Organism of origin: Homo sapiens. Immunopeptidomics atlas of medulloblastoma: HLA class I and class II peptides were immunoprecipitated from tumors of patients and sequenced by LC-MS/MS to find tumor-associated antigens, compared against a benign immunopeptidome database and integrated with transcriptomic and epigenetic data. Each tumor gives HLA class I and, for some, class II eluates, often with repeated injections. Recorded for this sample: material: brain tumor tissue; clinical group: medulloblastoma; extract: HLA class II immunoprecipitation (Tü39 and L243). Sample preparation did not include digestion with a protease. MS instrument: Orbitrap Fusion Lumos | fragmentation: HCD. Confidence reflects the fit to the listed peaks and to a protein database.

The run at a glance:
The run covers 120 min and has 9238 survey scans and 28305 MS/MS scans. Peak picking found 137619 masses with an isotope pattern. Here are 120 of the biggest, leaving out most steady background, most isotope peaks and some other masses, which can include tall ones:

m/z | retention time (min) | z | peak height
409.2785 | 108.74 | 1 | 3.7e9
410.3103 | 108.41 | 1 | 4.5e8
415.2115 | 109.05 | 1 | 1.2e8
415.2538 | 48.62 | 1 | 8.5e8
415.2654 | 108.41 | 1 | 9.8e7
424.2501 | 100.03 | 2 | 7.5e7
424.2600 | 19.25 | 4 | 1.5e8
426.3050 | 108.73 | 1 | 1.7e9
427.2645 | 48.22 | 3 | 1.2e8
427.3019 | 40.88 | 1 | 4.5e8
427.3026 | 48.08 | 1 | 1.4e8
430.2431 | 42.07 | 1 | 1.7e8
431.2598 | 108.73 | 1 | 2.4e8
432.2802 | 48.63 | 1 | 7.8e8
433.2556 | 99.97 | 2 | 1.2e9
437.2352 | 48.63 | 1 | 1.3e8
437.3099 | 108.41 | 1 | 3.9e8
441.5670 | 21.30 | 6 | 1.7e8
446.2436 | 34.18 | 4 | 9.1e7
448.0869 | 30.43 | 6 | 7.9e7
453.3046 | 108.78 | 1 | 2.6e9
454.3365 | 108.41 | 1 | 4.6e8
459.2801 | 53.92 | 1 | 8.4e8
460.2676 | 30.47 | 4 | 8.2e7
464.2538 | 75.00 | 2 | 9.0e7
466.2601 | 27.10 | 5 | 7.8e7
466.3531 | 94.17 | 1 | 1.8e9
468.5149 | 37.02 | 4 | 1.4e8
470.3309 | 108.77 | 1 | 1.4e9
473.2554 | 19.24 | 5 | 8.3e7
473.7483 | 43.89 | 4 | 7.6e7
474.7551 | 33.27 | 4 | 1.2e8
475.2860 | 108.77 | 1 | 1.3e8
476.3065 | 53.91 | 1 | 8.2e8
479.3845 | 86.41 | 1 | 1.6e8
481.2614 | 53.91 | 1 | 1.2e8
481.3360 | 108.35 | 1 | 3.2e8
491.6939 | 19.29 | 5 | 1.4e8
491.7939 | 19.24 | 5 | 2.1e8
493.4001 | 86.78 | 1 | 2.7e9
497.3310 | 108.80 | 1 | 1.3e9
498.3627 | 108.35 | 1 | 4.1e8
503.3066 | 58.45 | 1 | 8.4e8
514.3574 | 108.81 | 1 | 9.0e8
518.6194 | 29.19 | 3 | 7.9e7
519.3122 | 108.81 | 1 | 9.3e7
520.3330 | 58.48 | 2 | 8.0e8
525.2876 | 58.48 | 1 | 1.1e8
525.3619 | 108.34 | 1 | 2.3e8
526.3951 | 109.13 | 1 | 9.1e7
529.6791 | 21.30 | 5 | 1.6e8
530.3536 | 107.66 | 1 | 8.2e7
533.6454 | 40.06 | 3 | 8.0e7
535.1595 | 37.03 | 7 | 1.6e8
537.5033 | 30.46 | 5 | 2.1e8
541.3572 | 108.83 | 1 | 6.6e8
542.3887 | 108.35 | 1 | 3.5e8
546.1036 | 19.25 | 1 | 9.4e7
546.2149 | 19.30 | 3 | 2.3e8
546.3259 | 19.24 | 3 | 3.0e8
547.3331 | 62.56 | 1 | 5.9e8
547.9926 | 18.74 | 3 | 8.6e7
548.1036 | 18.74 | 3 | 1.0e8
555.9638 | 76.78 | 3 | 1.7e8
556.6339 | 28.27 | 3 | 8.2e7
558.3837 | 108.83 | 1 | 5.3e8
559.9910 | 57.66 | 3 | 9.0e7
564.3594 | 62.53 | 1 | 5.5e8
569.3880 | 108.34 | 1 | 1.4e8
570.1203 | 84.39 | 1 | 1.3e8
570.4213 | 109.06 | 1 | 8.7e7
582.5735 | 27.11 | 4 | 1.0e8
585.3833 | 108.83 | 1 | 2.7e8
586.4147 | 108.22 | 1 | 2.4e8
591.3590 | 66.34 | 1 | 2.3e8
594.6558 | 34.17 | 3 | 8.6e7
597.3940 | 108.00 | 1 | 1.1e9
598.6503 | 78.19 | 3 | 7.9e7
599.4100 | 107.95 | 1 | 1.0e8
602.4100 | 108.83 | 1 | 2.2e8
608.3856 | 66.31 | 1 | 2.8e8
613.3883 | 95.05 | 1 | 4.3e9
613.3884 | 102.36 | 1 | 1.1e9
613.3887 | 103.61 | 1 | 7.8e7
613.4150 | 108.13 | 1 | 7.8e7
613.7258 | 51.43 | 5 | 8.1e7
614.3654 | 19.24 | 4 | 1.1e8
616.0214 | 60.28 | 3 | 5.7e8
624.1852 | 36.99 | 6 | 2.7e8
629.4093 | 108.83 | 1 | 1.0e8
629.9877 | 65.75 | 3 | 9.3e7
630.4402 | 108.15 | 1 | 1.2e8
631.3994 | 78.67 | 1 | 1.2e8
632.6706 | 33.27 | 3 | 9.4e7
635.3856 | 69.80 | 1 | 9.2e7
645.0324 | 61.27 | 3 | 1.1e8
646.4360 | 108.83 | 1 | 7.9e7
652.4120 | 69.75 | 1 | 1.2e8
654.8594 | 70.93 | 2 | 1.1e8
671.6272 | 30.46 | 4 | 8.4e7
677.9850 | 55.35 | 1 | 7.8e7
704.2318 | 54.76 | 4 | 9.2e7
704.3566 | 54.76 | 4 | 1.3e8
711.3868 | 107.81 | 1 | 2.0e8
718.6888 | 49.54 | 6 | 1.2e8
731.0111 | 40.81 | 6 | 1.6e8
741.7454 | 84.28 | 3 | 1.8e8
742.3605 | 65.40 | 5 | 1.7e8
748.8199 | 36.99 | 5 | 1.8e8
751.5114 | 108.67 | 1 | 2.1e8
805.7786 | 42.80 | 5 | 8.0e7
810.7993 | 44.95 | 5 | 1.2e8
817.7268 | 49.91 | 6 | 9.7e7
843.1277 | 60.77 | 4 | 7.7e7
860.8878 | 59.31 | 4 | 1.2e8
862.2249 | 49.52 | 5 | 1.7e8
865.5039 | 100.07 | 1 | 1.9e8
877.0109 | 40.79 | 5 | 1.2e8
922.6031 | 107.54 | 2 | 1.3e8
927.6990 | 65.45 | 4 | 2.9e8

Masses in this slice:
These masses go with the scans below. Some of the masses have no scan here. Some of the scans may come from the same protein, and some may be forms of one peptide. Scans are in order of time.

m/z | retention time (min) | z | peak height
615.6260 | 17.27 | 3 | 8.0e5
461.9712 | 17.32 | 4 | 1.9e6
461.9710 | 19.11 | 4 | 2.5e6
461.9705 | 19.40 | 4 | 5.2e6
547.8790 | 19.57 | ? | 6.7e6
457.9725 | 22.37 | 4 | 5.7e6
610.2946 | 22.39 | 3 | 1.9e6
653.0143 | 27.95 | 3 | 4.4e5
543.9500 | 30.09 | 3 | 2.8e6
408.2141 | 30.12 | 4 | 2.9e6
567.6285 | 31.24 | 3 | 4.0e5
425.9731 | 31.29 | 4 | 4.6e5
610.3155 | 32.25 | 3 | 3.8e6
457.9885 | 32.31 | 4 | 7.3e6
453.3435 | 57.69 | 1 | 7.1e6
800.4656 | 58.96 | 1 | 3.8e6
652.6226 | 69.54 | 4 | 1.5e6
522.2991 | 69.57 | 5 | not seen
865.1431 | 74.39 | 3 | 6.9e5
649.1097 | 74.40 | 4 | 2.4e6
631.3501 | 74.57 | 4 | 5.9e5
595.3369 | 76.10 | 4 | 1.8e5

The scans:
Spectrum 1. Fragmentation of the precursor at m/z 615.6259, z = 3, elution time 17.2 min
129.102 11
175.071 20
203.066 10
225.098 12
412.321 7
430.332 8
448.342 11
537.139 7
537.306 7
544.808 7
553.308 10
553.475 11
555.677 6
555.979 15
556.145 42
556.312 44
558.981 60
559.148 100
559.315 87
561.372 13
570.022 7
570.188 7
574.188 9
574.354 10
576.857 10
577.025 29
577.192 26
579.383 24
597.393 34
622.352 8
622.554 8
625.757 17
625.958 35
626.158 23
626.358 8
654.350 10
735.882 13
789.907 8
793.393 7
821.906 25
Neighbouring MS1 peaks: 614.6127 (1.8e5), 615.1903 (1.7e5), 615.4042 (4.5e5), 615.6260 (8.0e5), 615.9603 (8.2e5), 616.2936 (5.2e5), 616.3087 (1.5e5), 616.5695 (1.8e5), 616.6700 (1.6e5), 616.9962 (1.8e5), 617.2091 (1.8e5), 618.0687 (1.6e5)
Peptide candidates: {"DSGDYNMAKAKM[+15.9949]KNKQ": 0.65, "DSGDYNM[+15.9949]AKAKMKNKQ": 0.25}
Too few site-determining ions to place the modification firmly.
Interpreted peaks (best match): 654.350 is y11^2 | 735.882 is y12^2 | 793.393 is y13^2 | 821.906 is y14^2 | 203.066 is b2 | 622.352 is y11-CH4SO^2 | 789.907 is y14-CH4SO^2 | 175.071 is a2

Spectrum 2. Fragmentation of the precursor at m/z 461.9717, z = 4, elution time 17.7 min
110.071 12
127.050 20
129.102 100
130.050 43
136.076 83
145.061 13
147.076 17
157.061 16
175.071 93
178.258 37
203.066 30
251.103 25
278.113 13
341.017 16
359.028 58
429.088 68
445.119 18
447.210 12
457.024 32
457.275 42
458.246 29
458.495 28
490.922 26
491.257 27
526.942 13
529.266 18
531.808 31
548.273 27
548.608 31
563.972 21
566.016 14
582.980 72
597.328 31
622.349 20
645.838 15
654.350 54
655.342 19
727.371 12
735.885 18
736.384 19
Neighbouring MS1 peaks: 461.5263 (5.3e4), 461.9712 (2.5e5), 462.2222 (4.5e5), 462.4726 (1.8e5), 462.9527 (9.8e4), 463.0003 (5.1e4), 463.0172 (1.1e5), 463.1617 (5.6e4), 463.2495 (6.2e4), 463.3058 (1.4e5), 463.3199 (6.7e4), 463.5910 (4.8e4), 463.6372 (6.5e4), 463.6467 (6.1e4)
Peptide candidates: {"DSGDYNMAKAKM[+15.9949]KNKQ": 0.85}
Interpreted peaks: 147.076 is y1 | 531.808 is y9^2 | 597.328 is y10^2 | 654.350 is y11^2 | 735.885 is y12^2 | 490.922 is y12^3 | 529.266 is y13^3 | 548.273 is y14^3 | 203.066 is b2 | 130.050 is y1-NH3 | 622.349 is y11-CH4SO^2 | 645.838 is y11-NH3^2 | 727.371 is y12-NH3^2 | 175.071 is a2 | 136.076 is imm Y | 491.257 is y12^3 M+1 | 548.608 is y14^3 M+1 | 736.384 is y12^2 M+1

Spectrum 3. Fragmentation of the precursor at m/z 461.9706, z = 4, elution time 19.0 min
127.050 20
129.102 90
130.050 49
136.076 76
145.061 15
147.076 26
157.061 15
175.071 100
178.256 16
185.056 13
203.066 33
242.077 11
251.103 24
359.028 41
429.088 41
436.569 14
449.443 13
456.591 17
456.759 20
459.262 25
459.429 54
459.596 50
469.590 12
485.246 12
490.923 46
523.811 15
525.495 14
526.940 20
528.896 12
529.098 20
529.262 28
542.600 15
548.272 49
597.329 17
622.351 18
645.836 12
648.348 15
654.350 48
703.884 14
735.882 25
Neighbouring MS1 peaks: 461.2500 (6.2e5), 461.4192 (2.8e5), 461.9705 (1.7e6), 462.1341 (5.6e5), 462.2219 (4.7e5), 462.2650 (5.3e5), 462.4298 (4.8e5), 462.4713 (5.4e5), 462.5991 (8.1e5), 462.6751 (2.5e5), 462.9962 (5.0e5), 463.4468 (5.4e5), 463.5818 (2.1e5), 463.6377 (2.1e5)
The same precursor as scan 2. A modification may sit on another residue here, which would move the fragments between the two sites. Shared peaks include scan 2's b2, y1, y10^2, y11^2, y12^2, y12^3, y13^3 and y14^3.
Peptide candidates: {"DSGDYNM[+15.9949]AKAKMKNKQ": 0.98}
Interpreted peaks: 147.076 is y1 | 648.348 is y5 | 523.811 is y9^2 | 597.329 is y10^2 | 654.350 is y11^2 | 436.569 is y11^3 | 735.882 is y12^2 | 490.923 is y12^3 | 529.262 is y13^3 | 548.272 is y14^3 | 203.066 is b2 | 130.050 is y1-NH3 | 622.351 is y11-CH4SO^2 | 645.836 is y11-NH3^2 | 703.884 is y12-CH4SO^2 | 185.056 is b2-H2O | 242.077 is b3-H2O | 175.071 is a2 | 127.050 is internal SG-H2O | 145.061 is internal SG | 136.076 is imm Y

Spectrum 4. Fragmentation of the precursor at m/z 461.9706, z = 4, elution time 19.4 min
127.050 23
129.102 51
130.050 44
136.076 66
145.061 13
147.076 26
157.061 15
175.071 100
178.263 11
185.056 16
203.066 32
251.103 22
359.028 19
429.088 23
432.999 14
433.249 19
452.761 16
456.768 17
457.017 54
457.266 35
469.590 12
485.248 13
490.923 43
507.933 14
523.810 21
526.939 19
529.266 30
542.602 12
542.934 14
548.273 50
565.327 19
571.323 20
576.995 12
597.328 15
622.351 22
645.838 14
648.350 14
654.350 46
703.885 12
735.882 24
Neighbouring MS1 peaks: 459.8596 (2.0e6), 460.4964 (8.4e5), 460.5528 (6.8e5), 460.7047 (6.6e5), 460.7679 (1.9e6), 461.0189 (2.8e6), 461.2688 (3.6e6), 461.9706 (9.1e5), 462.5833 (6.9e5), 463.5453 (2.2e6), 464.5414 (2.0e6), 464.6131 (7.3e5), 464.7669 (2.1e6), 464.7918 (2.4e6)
Same precursor as scan 3 and at about the same time. Shared peaks include scan 3's y5, y9^2, y10^2, y11^2, y12^2, y12^3, y13^3 and y14^3.
Peptide candidates: {"DSGDYNM[+15.9949]AKAKMKNKQ": 0.98}
Interpreted peaks: 147.076 is y1 | 648.350 is y5 | 523.810 is y9^2 | 597.328 is y10^2 | 654.350 is y11^2 | 735.882 is y12^2 | 490.923 is y12^3 | 529.266 is y13^3 | 548.273 is y14^3 | 203.066 is b2 | 130.050 is y1-NH3 | 565.327 is y10-CH4SO^2 | 622.351 is y11-CH4SO^2 | 645.838 is y11-NH3^2 | 703.885 is y12-CH4SO^2 | 185.056 is b2-H2O | 175.071 is a2 | 127.050 is internal SG-H2O | 145.061 is internal SG | 136.076 is imm Y

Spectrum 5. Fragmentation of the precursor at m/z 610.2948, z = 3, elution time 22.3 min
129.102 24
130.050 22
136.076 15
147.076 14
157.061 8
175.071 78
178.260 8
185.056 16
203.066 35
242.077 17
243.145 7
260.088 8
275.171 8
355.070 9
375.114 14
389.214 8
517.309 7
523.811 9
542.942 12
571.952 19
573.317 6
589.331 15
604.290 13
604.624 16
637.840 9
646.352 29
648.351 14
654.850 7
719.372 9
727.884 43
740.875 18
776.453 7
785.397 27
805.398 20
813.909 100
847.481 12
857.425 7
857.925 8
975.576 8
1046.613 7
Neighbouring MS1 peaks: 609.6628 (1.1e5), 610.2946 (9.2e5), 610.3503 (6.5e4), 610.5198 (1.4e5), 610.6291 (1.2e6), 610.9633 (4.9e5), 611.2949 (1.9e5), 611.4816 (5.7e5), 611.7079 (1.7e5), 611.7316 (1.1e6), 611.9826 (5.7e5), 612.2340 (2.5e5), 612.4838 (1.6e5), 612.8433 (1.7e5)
Relative to scan 3, the neutral mass is about 15.99 Da lighter. The peaks in common include that scan's b2, y1, y5 and y9^2. Moved by the same mass, divided by the ion's charge: scan 3's y10^2 to 589.331, y11^2 to 646.352, y12^2 to 727.884, y14^3 to 542.942.
Peptide candidates: {"DSGDYNMAKAKMKNKQ": 0.99}
Interpreted peaks: 147.076 is y1 | 275.171 is y2 | 389.214 is y3 | 517.309 is y4 | 648.351 is y5 | 847.481 is y7 | 975.576 is y8 | 1046.613 is y9 | 523.811 is y9^2 | 589.331 is y10^2 | 646.352 is y11^2 | 727.884 is y12^2 | 785.397 is y13^2 | 813.909 is y14^2 | 542.942 is y14^3 | 857.425 is y15^2 | 571.952 is y15^3 | 203.066 is b2 | 260.088 is b3 | 375.114 is b4 | 130.050 is y1-NH3 | 637.840 is y11-NH3^2 | 719.372 is y12-NH3^2 | 805.398 is y14-NH3^2 | 185.056 is b2-H2O | 242.077 is b3-H2O | 175.071 is a2 | 604.290 is prec-H2O^3 | 604.624 is prec-NH3^3 | 243.145 is internal KN | 136.076 is imm Y | 857.925 is y15^2 M+1

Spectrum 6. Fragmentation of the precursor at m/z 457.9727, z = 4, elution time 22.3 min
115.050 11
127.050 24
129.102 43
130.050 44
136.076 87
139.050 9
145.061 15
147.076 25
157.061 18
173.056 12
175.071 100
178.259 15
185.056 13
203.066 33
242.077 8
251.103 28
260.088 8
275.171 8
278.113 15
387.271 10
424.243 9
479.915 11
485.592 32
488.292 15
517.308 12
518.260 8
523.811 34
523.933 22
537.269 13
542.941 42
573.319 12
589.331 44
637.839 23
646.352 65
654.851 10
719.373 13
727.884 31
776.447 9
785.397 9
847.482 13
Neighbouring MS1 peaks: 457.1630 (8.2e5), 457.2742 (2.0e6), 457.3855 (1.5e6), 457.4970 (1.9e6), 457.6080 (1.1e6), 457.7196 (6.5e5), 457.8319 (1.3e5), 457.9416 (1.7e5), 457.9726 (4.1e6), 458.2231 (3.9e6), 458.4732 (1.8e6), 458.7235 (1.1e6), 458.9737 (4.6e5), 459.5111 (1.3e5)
The same neutral mass as scan 5, at another charge and at about the same time. The peaks in common include scan 5's y4, y7, y9^2, y10^2, y11^2, y12^2, y13^2 and y14^3.
Peptide candidates: {"DSGDYNMAKAKMKNKQ": 0.99}
Interpreted peaks: 147.076 is y1 | 275.171 is y2 | 517.308 is y4 | 776.447 is y6 | 847.482 is y7 | 424.243 is y7^2 | 488.292 is y8^2 | 523.811 is y9^2 | 589.331 is y10^2 | 646.352 is y11^2 | 727.884 is y12^2 | 485.592 is y12^3 | 785.397 is y13^2 | 523.933 is y13^3 | 542.941 is y14^3 | 203.066 is b2 | 260.088 is b3 | 130.050 is y1-NH3 | 637.839 is y11-NH3^2 | 719.373 is y12-NH3^2 | 185.056 is b2-H2O | 242.077 is b3-H2O | 175.071 is a2 | 127.050 is internal SG-H2O | 145.061 is internal SG | 173.056 is internal GD | 278.113 is internal YN | 136.076 is imm Y

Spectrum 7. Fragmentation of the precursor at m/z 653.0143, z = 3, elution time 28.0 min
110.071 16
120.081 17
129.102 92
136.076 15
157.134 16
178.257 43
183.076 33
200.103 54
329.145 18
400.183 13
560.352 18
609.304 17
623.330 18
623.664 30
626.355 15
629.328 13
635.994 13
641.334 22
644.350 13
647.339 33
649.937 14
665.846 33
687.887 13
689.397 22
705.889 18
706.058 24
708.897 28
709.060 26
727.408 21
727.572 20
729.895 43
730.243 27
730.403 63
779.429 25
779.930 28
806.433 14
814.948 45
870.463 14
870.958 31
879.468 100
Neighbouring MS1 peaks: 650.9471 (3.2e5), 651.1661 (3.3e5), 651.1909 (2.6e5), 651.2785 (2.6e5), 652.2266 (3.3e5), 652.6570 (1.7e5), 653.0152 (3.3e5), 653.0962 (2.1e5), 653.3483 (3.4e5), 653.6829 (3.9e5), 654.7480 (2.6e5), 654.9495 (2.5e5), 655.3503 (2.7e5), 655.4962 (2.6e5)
Peptide candidates: {"AQEAVKLYNNHEIRSGK": 0.99}
Interpreted peaks: 560.352 is y5 | 689.397 is y6 | 609.304 is y10^2 | 665.846 is y11^2 | 729.895 is y12^2 | 779.429 is y13^2 | 814.948 is y14^2 | 879.468 is y15^2 | 200.103 is b2 | 329.145 is b3 | 400.183 is b4 | 129.102 is y1-H2O | 806.433 is y14-NH3^2 | 870.463 is y15-H2O^2 | 870.958 is y15-NH3^2 | 183.076 is b2-NH3 | 647.339 is prec-NH3^3 | 110.071 is imm H | 136.076 is imm Y | 730.403 is y12^2 M+1 | 779.930 is y13^2 M+1

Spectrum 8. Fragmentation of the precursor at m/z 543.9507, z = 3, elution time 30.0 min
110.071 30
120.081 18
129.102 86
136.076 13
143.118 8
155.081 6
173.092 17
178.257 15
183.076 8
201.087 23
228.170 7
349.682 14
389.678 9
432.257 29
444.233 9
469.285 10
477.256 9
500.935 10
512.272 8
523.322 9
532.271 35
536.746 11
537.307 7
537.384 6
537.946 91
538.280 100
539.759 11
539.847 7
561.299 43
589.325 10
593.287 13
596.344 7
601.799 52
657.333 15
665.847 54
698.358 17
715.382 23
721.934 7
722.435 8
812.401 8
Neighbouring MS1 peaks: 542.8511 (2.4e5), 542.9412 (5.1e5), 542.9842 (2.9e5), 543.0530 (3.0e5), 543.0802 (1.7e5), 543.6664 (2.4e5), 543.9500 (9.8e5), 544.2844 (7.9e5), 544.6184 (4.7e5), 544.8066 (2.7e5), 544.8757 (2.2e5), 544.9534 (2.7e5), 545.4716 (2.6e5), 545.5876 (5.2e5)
Peptide candidates: {"EAVKLYNNHEIRSG": 0.99}
Interpreted peaks: 432.257 is y4 | 561.299 is y5 | 698.358 is y6 | 349.682 is y6^2 | 812.401 is y7 | 601.799 is y10^2 | 665.847 is y11^2 | 444.233 is y11^3 | 715.382 is y12^2 | 477.256 is y12^3 | 500.935 is y13^3 | 201.087 is b2 | 536.746 is y9-NH3^2 | 593.287 is y10-NH3^2 | 657.333 is y11-NH3^2 | 183.076 is b2-H2O | 523.322 is b5-H2O | 173.092 is a2 | 537.946 is prec-H2O^3 | 538.280 is prec-NH3^3 | 228.170 is internal VK | 110.071 is imm H | 136.076 is imm Y

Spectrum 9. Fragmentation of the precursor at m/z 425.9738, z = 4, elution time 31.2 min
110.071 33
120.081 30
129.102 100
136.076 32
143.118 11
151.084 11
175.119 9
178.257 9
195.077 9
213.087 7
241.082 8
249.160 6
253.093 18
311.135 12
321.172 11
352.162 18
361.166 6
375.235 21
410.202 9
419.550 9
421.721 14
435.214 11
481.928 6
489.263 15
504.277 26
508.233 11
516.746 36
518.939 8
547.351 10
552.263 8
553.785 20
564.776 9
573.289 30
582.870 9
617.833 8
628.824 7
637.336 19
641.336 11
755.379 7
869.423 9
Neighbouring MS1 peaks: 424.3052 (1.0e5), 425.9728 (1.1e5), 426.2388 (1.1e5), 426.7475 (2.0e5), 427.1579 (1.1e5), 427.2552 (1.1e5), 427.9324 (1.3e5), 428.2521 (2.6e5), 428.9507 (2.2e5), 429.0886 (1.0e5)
Peptide candidates: {"QEAVKLYNNHEIRS": 0.99}
Interpreted peaks: 375.235 is y3 | 504.277 is y4 | 641.336 is y5 | 321.172 is y5^2 | 755.379 is y6 | 869.423 is y7 | 435.214 is y7^2 | 516.746 is y8^2 | 573.289 is y9^2 | 637.336 is y10^2 | 481.928 is y12^3 | 508.233 is y8-NH3^2 | 564.776 is y9-NH3^2 | 628.824 is y10-NH3^2 | 241.082 is b2-NH3 | 311.135 is b3-H2O | 410.202 is b4-H2O | 421.721 is prec-NH3^4 | 110.071 is imm H | 136.076 is imm Y

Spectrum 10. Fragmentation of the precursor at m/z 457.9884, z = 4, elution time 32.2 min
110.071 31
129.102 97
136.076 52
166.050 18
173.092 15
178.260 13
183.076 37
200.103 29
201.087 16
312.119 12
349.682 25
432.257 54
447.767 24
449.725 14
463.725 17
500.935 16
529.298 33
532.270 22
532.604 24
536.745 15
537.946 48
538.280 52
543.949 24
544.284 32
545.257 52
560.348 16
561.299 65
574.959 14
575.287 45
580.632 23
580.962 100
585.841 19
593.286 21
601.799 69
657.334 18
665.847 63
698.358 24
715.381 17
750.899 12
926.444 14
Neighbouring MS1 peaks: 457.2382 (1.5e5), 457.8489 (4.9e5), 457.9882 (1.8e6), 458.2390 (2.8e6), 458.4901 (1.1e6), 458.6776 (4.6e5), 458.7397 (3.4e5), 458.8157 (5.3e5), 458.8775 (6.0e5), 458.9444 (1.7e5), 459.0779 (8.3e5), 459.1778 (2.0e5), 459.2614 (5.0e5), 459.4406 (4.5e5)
Compared with scan 7, this peptide measures about 128.10 Da lighter. Recurring here: scan 7's b2. Moved by the same mass, divided by the ion's charge: that scan's y5 to 432.257 (y4 here), y6 to 561.299 (y5 here), y10^2 to 545.257 (y9^2 here), y11^2 to 601.799 (y10^2 here), y12^2 to 665.847 (y11^2 here).
Peptide candidates: {"AQEAVKLYNNHEIRSG": 0.99}
Interpreted peaks: 432.257 is y4 | 561.299 is y5 | 698.358 is y6 | 349.682 is y6^2 | 926.444 is y8 | 463.725 is y8^2 | 545.257 is y9^2 | 601.799 is y10^2 | 665.847 is y11^2 | 715.381 is y12^2 | 750.899 is y13^2 | 500.935 is y13^3 | 543.949 is y14^3 | 200.103 is b2 | 536.745 is y9-NH3^2 | 593.286 is y10-NH3^2 | 657.334 is y11-NH3^2 | 183.076 is b2-NH3 | 312.119 is b3-NH3 | 173.092 is internal EA-CO | 201.087 is internal EA | 110.071 is imm H | 136.076 is imm Y | 544.284 is y14^3 M+1

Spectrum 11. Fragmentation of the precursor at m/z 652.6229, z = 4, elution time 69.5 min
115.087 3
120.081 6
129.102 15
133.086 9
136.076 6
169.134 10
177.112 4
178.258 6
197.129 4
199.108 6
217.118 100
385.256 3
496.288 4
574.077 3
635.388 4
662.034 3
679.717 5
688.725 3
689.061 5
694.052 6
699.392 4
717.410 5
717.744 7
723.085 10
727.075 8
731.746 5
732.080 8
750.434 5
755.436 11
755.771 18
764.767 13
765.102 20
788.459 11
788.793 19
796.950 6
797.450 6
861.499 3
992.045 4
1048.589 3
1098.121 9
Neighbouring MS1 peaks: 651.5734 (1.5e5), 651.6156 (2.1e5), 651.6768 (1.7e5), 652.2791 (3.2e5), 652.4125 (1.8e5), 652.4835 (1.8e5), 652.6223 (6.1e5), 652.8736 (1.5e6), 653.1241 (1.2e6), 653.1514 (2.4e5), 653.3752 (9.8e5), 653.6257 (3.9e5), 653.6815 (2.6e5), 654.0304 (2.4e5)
Peptide candidates: {"KAGKEPGLQIWRVEKFDLVPVPT": 0.90}
Interpreted peaks: 217.118 is y2 | 385.256 is b4 | 796.950 is b14^2 | 992.045 is b17^2 | 1048.589 is b18^2 | 699.392 is b18^3 | 1098.121 is b19^2 | 764.767 is b20^3 | 199.108 is y2-H2O | 120.081 is b3-H2O^2 | 496.288 is b5-H2O | 169.134 is internal VP-CO | 197.129 is internal VP | 765.102 is b20^3 M+1 | 797.450 is b14^2 M+1

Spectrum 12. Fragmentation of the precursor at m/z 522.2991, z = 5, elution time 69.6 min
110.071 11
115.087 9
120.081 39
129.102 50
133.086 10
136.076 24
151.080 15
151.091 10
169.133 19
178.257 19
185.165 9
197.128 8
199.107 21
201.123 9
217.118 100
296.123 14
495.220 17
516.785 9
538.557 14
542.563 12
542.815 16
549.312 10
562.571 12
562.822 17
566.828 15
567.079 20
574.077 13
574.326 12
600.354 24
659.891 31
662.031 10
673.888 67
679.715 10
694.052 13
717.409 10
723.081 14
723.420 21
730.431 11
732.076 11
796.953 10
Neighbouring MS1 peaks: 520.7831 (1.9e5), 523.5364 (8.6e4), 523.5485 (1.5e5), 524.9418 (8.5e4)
Peptide candidates: {"KAGKEPGLQIWRVEKFDLVPVPT": 0.60}
Interpreted peaks: 217.118 is y2 | 796.953 is b14^2 | 574.326 is b15^3 | 199.107 is y2-H2O | 120.081 is b3-H2O^2 | 673.888 is b12-H2O^2 | 723.420 is b13-H2O^2

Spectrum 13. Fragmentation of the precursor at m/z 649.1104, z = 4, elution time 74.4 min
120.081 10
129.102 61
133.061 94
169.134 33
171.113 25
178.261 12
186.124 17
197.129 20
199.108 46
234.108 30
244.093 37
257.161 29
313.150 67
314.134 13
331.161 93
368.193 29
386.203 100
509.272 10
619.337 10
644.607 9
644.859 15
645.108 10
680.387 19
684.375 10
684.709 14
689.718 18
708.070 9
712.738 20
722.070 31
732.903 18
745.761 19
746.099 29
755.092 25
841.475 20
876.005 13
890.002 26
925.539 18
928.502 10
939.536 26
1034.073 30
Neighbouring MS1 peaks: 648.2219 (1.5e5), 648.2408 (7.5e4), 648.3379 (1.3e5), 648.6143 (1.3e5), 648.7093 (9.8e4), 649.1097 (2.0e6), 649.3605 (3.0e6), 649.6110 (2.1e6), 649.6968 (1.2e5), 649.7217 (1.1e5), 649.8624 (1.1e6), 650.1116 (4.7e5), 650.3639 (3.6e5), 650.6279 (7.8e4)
Peptide candidates: {"AGKEPGLQIWRVEKFDLVPVPTN": 0.90}
Interpreted peaks: 133.061 is y1 | 234.108 is y2 | 331.161 is y3 | 257.161 is b3 | 386.203 is b4 | 732.903 is b13^2 | 1034.073 is b18^2 | 689.718 is b18^3 | 722.070 is b19^3 | 755.092 is b20^3 | 313.150 is y3-H2O | 314.134 is y3-NH3 | 509.272 is y5-H2O | 120.081 is b3-H2O^2 | 368.193 is b4-H2O | 644.607 is prec-H2O^4 | 644.859 is prec-NH3^4 | 169.134 is internal VP-CO | 171.113 is internal GL | 186.124 is internal GK | 197.129 is internal VP | 199.108 is internal PT | 645.108 is prec-NH3^4 M+1

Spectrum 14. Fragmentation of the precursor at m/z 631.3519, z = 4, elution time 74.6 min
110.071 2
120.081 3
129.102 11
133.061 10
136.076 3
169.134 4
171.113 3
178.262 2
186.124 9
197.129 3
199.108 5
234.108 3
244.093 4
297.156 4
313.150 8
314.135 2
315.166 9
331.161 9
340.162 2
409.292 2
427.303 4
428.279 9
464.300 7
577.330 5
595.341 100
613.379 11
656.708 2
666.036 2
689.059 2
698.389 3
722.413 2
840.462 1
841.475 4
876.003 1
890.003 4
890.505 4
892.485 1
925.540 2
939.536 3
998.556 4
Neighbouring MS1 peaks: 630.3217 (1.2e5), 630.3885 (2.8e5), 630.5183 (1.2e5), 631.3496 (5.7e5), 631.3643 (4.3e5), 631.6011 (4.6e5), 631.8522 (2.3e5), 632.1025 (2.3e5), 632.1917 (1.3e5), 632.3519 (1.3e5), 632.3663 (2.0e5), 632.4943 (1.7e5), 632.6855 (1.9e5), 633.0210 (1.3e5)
Relative to scan 13, this peptide measures about 71.03 Da lighter. Recurring here: that scan's y1, y2 and y3. Shifted by that mass, divided by the ion's charge: scan 13's b3 to 186.124 (b2 here), b4 to 315.166 (b3 here), b18^2 to 998.556 (b17^2 here), b18^3 to 666.036 (b17^3 here), b19^3 to 698.389 (b18^3 here).
Peptide candidates: {"GKEPGLQIWRVEKFDLVPVPTN": 0.90}
Interpreted peaks: 133.061 is y1 | 234.108 is y2 | 331.161 is y3 | 186.124 is b2 | 315.166 is b3 | 892.485 is b15^2 | 998.556 is b17^2 | 666.036 is b17^3 | 698.389 is b18^3 | 313.150 is y3-H2O | 314.135 is y3-NH3 | 722.413 is y7-NH3 | 297.156 is b3-H2O | 120.081 is imm F

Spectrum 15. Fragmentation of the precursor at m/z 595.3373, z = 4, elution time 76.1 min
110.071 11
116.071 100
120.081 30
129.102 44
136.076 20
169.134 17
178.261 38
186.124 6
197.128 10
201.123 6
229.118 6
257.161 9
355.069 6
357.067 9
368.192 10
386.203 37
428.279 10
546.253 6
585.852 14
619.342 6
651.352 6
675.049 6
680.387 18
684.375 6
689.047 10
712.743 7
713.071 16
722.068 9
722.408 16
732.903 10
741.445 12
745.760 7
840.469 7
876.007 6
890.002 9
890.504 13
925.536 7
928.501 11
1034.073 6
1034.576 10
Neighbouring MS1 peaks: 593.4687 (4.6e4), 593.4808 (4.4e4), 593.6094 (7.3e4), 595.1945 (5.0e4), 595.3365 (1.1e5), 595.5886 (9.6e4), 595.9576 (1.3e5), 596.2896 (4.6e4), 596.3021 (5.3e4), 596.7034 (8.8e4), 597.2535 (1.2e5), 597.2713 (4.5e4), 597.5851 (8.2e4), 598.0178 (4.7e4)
Compared with scan 13, the neutral mass is about 215.09 Da lighter. The peaks in common include scan 13's b3, b4, b13^2, b18^2 and b19^3. Moved by the same mass: that scan's y3 to 116.071 (y1 here).
Peptide candidates: {"AGKEPGLQIWRVEKFDLVPVP": 0.90}
Interpreted peaks: 116.071 is y1 | 257.161 is b3 | 386.203 is b4 | 732.903 is b13^2 | 1034.073 is b18^2 | 722.068 is b19^3 | 197.128 is y2-H2O | 120.081 is b3-H2O^2 | 368.192 is b4-H2O | 722.408 is b19^3 M+1 | 1034.576 is b18^2 M+1

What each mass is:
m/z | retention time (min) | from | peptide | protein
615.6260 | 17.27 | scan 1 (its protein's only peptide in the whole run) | DSGDYNMAKAKM[+15.9949]KNKQ (site uncertain) | ENSA (or a close relative) (rests on one peptide)
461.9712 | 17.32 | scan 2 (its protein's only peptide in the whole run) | DSGDYNMAKAKM[+15.9949]KNKQ | ENSA (or a close relative) (rests on one peptide)
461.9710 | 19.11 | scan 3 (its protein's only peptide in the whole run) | DSGDYNM[+15.9949]AKAKMKNKQ | ENSA (or a close relative) (rests on one peptide)
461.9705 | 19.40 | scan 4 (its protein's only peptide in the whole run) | DSGDYNM[+15.9949]AKAKMKNKQ | ENSA (or a close relative) (rests on one peptide)
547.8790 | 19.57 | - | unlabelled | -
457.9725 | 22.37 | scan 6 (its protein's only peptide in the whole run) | DSGDYNMAKAKMKNKQ | ENSA (or a close relative) (rests on one peptide)
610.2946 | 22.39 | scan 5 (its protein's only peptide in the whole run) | DSGDYNMAKAKMKNKQ | ENSA (or a close relative) (rests on one peptide)
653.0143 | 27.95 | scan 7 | AQEAVKLYNNHEIRSGK | SYNCRIP
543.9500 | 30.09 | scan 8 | EAVKLYNNHEIRSG | SYNCRIP
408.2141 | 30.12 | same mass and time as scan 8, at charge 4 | EAVKLYNNHEIRSG | SYNCRIP
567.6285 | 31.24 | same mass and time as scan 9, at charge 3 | QEAVKLYNNHEIRS | SYNCRIP
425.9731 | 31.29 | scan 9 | QEAVKLYNNHEIRS | SYNCRIP
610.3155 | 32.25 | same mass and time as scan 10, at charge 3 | AQEAVKLYNNHEIRSG | SYNCRIP
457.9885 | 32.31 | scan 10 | AQEAVKLYNNHEIRSG | SYNCRIP
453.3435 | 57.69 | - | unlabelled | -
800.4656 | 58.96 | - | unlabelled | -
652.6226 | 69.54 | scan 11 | KAGKEPGLQIWRVEKFDLVPVPT | GSN
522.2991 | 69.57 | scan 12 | KAGKEPGLQIWRVEKFDLVPVPT (uncertain) | GSN, if the peptide is right
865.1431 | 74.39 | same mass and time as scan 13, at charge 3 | AGKEPGLQIWRVEKFDLVPVPTN | GSN
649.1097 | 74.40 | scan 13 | AGKEPGLQIWRVEKFDLVPVPTN | GSN
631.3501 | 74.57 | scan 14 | GKEPGLQIWRVEKFDLVPVPTN | GSN
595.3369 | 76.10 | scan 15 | AGKEPGLQIWRVEKFDLVPVP | GSN

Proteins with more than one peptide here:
- Scans 7, 8, 9 and 10: 4 peptides of Heterogeneous nuclear ribonucleoprotein Q (SYNCRIP, O60506). These scans cover residues 216-232 of its 623 residues.
- Scans 11, 13, 14 and 15: 4 peptides of Gelsolin (GSN, P06396). These scans cover residues 61-84 of its 782 residues. Scan 12 may belong here too.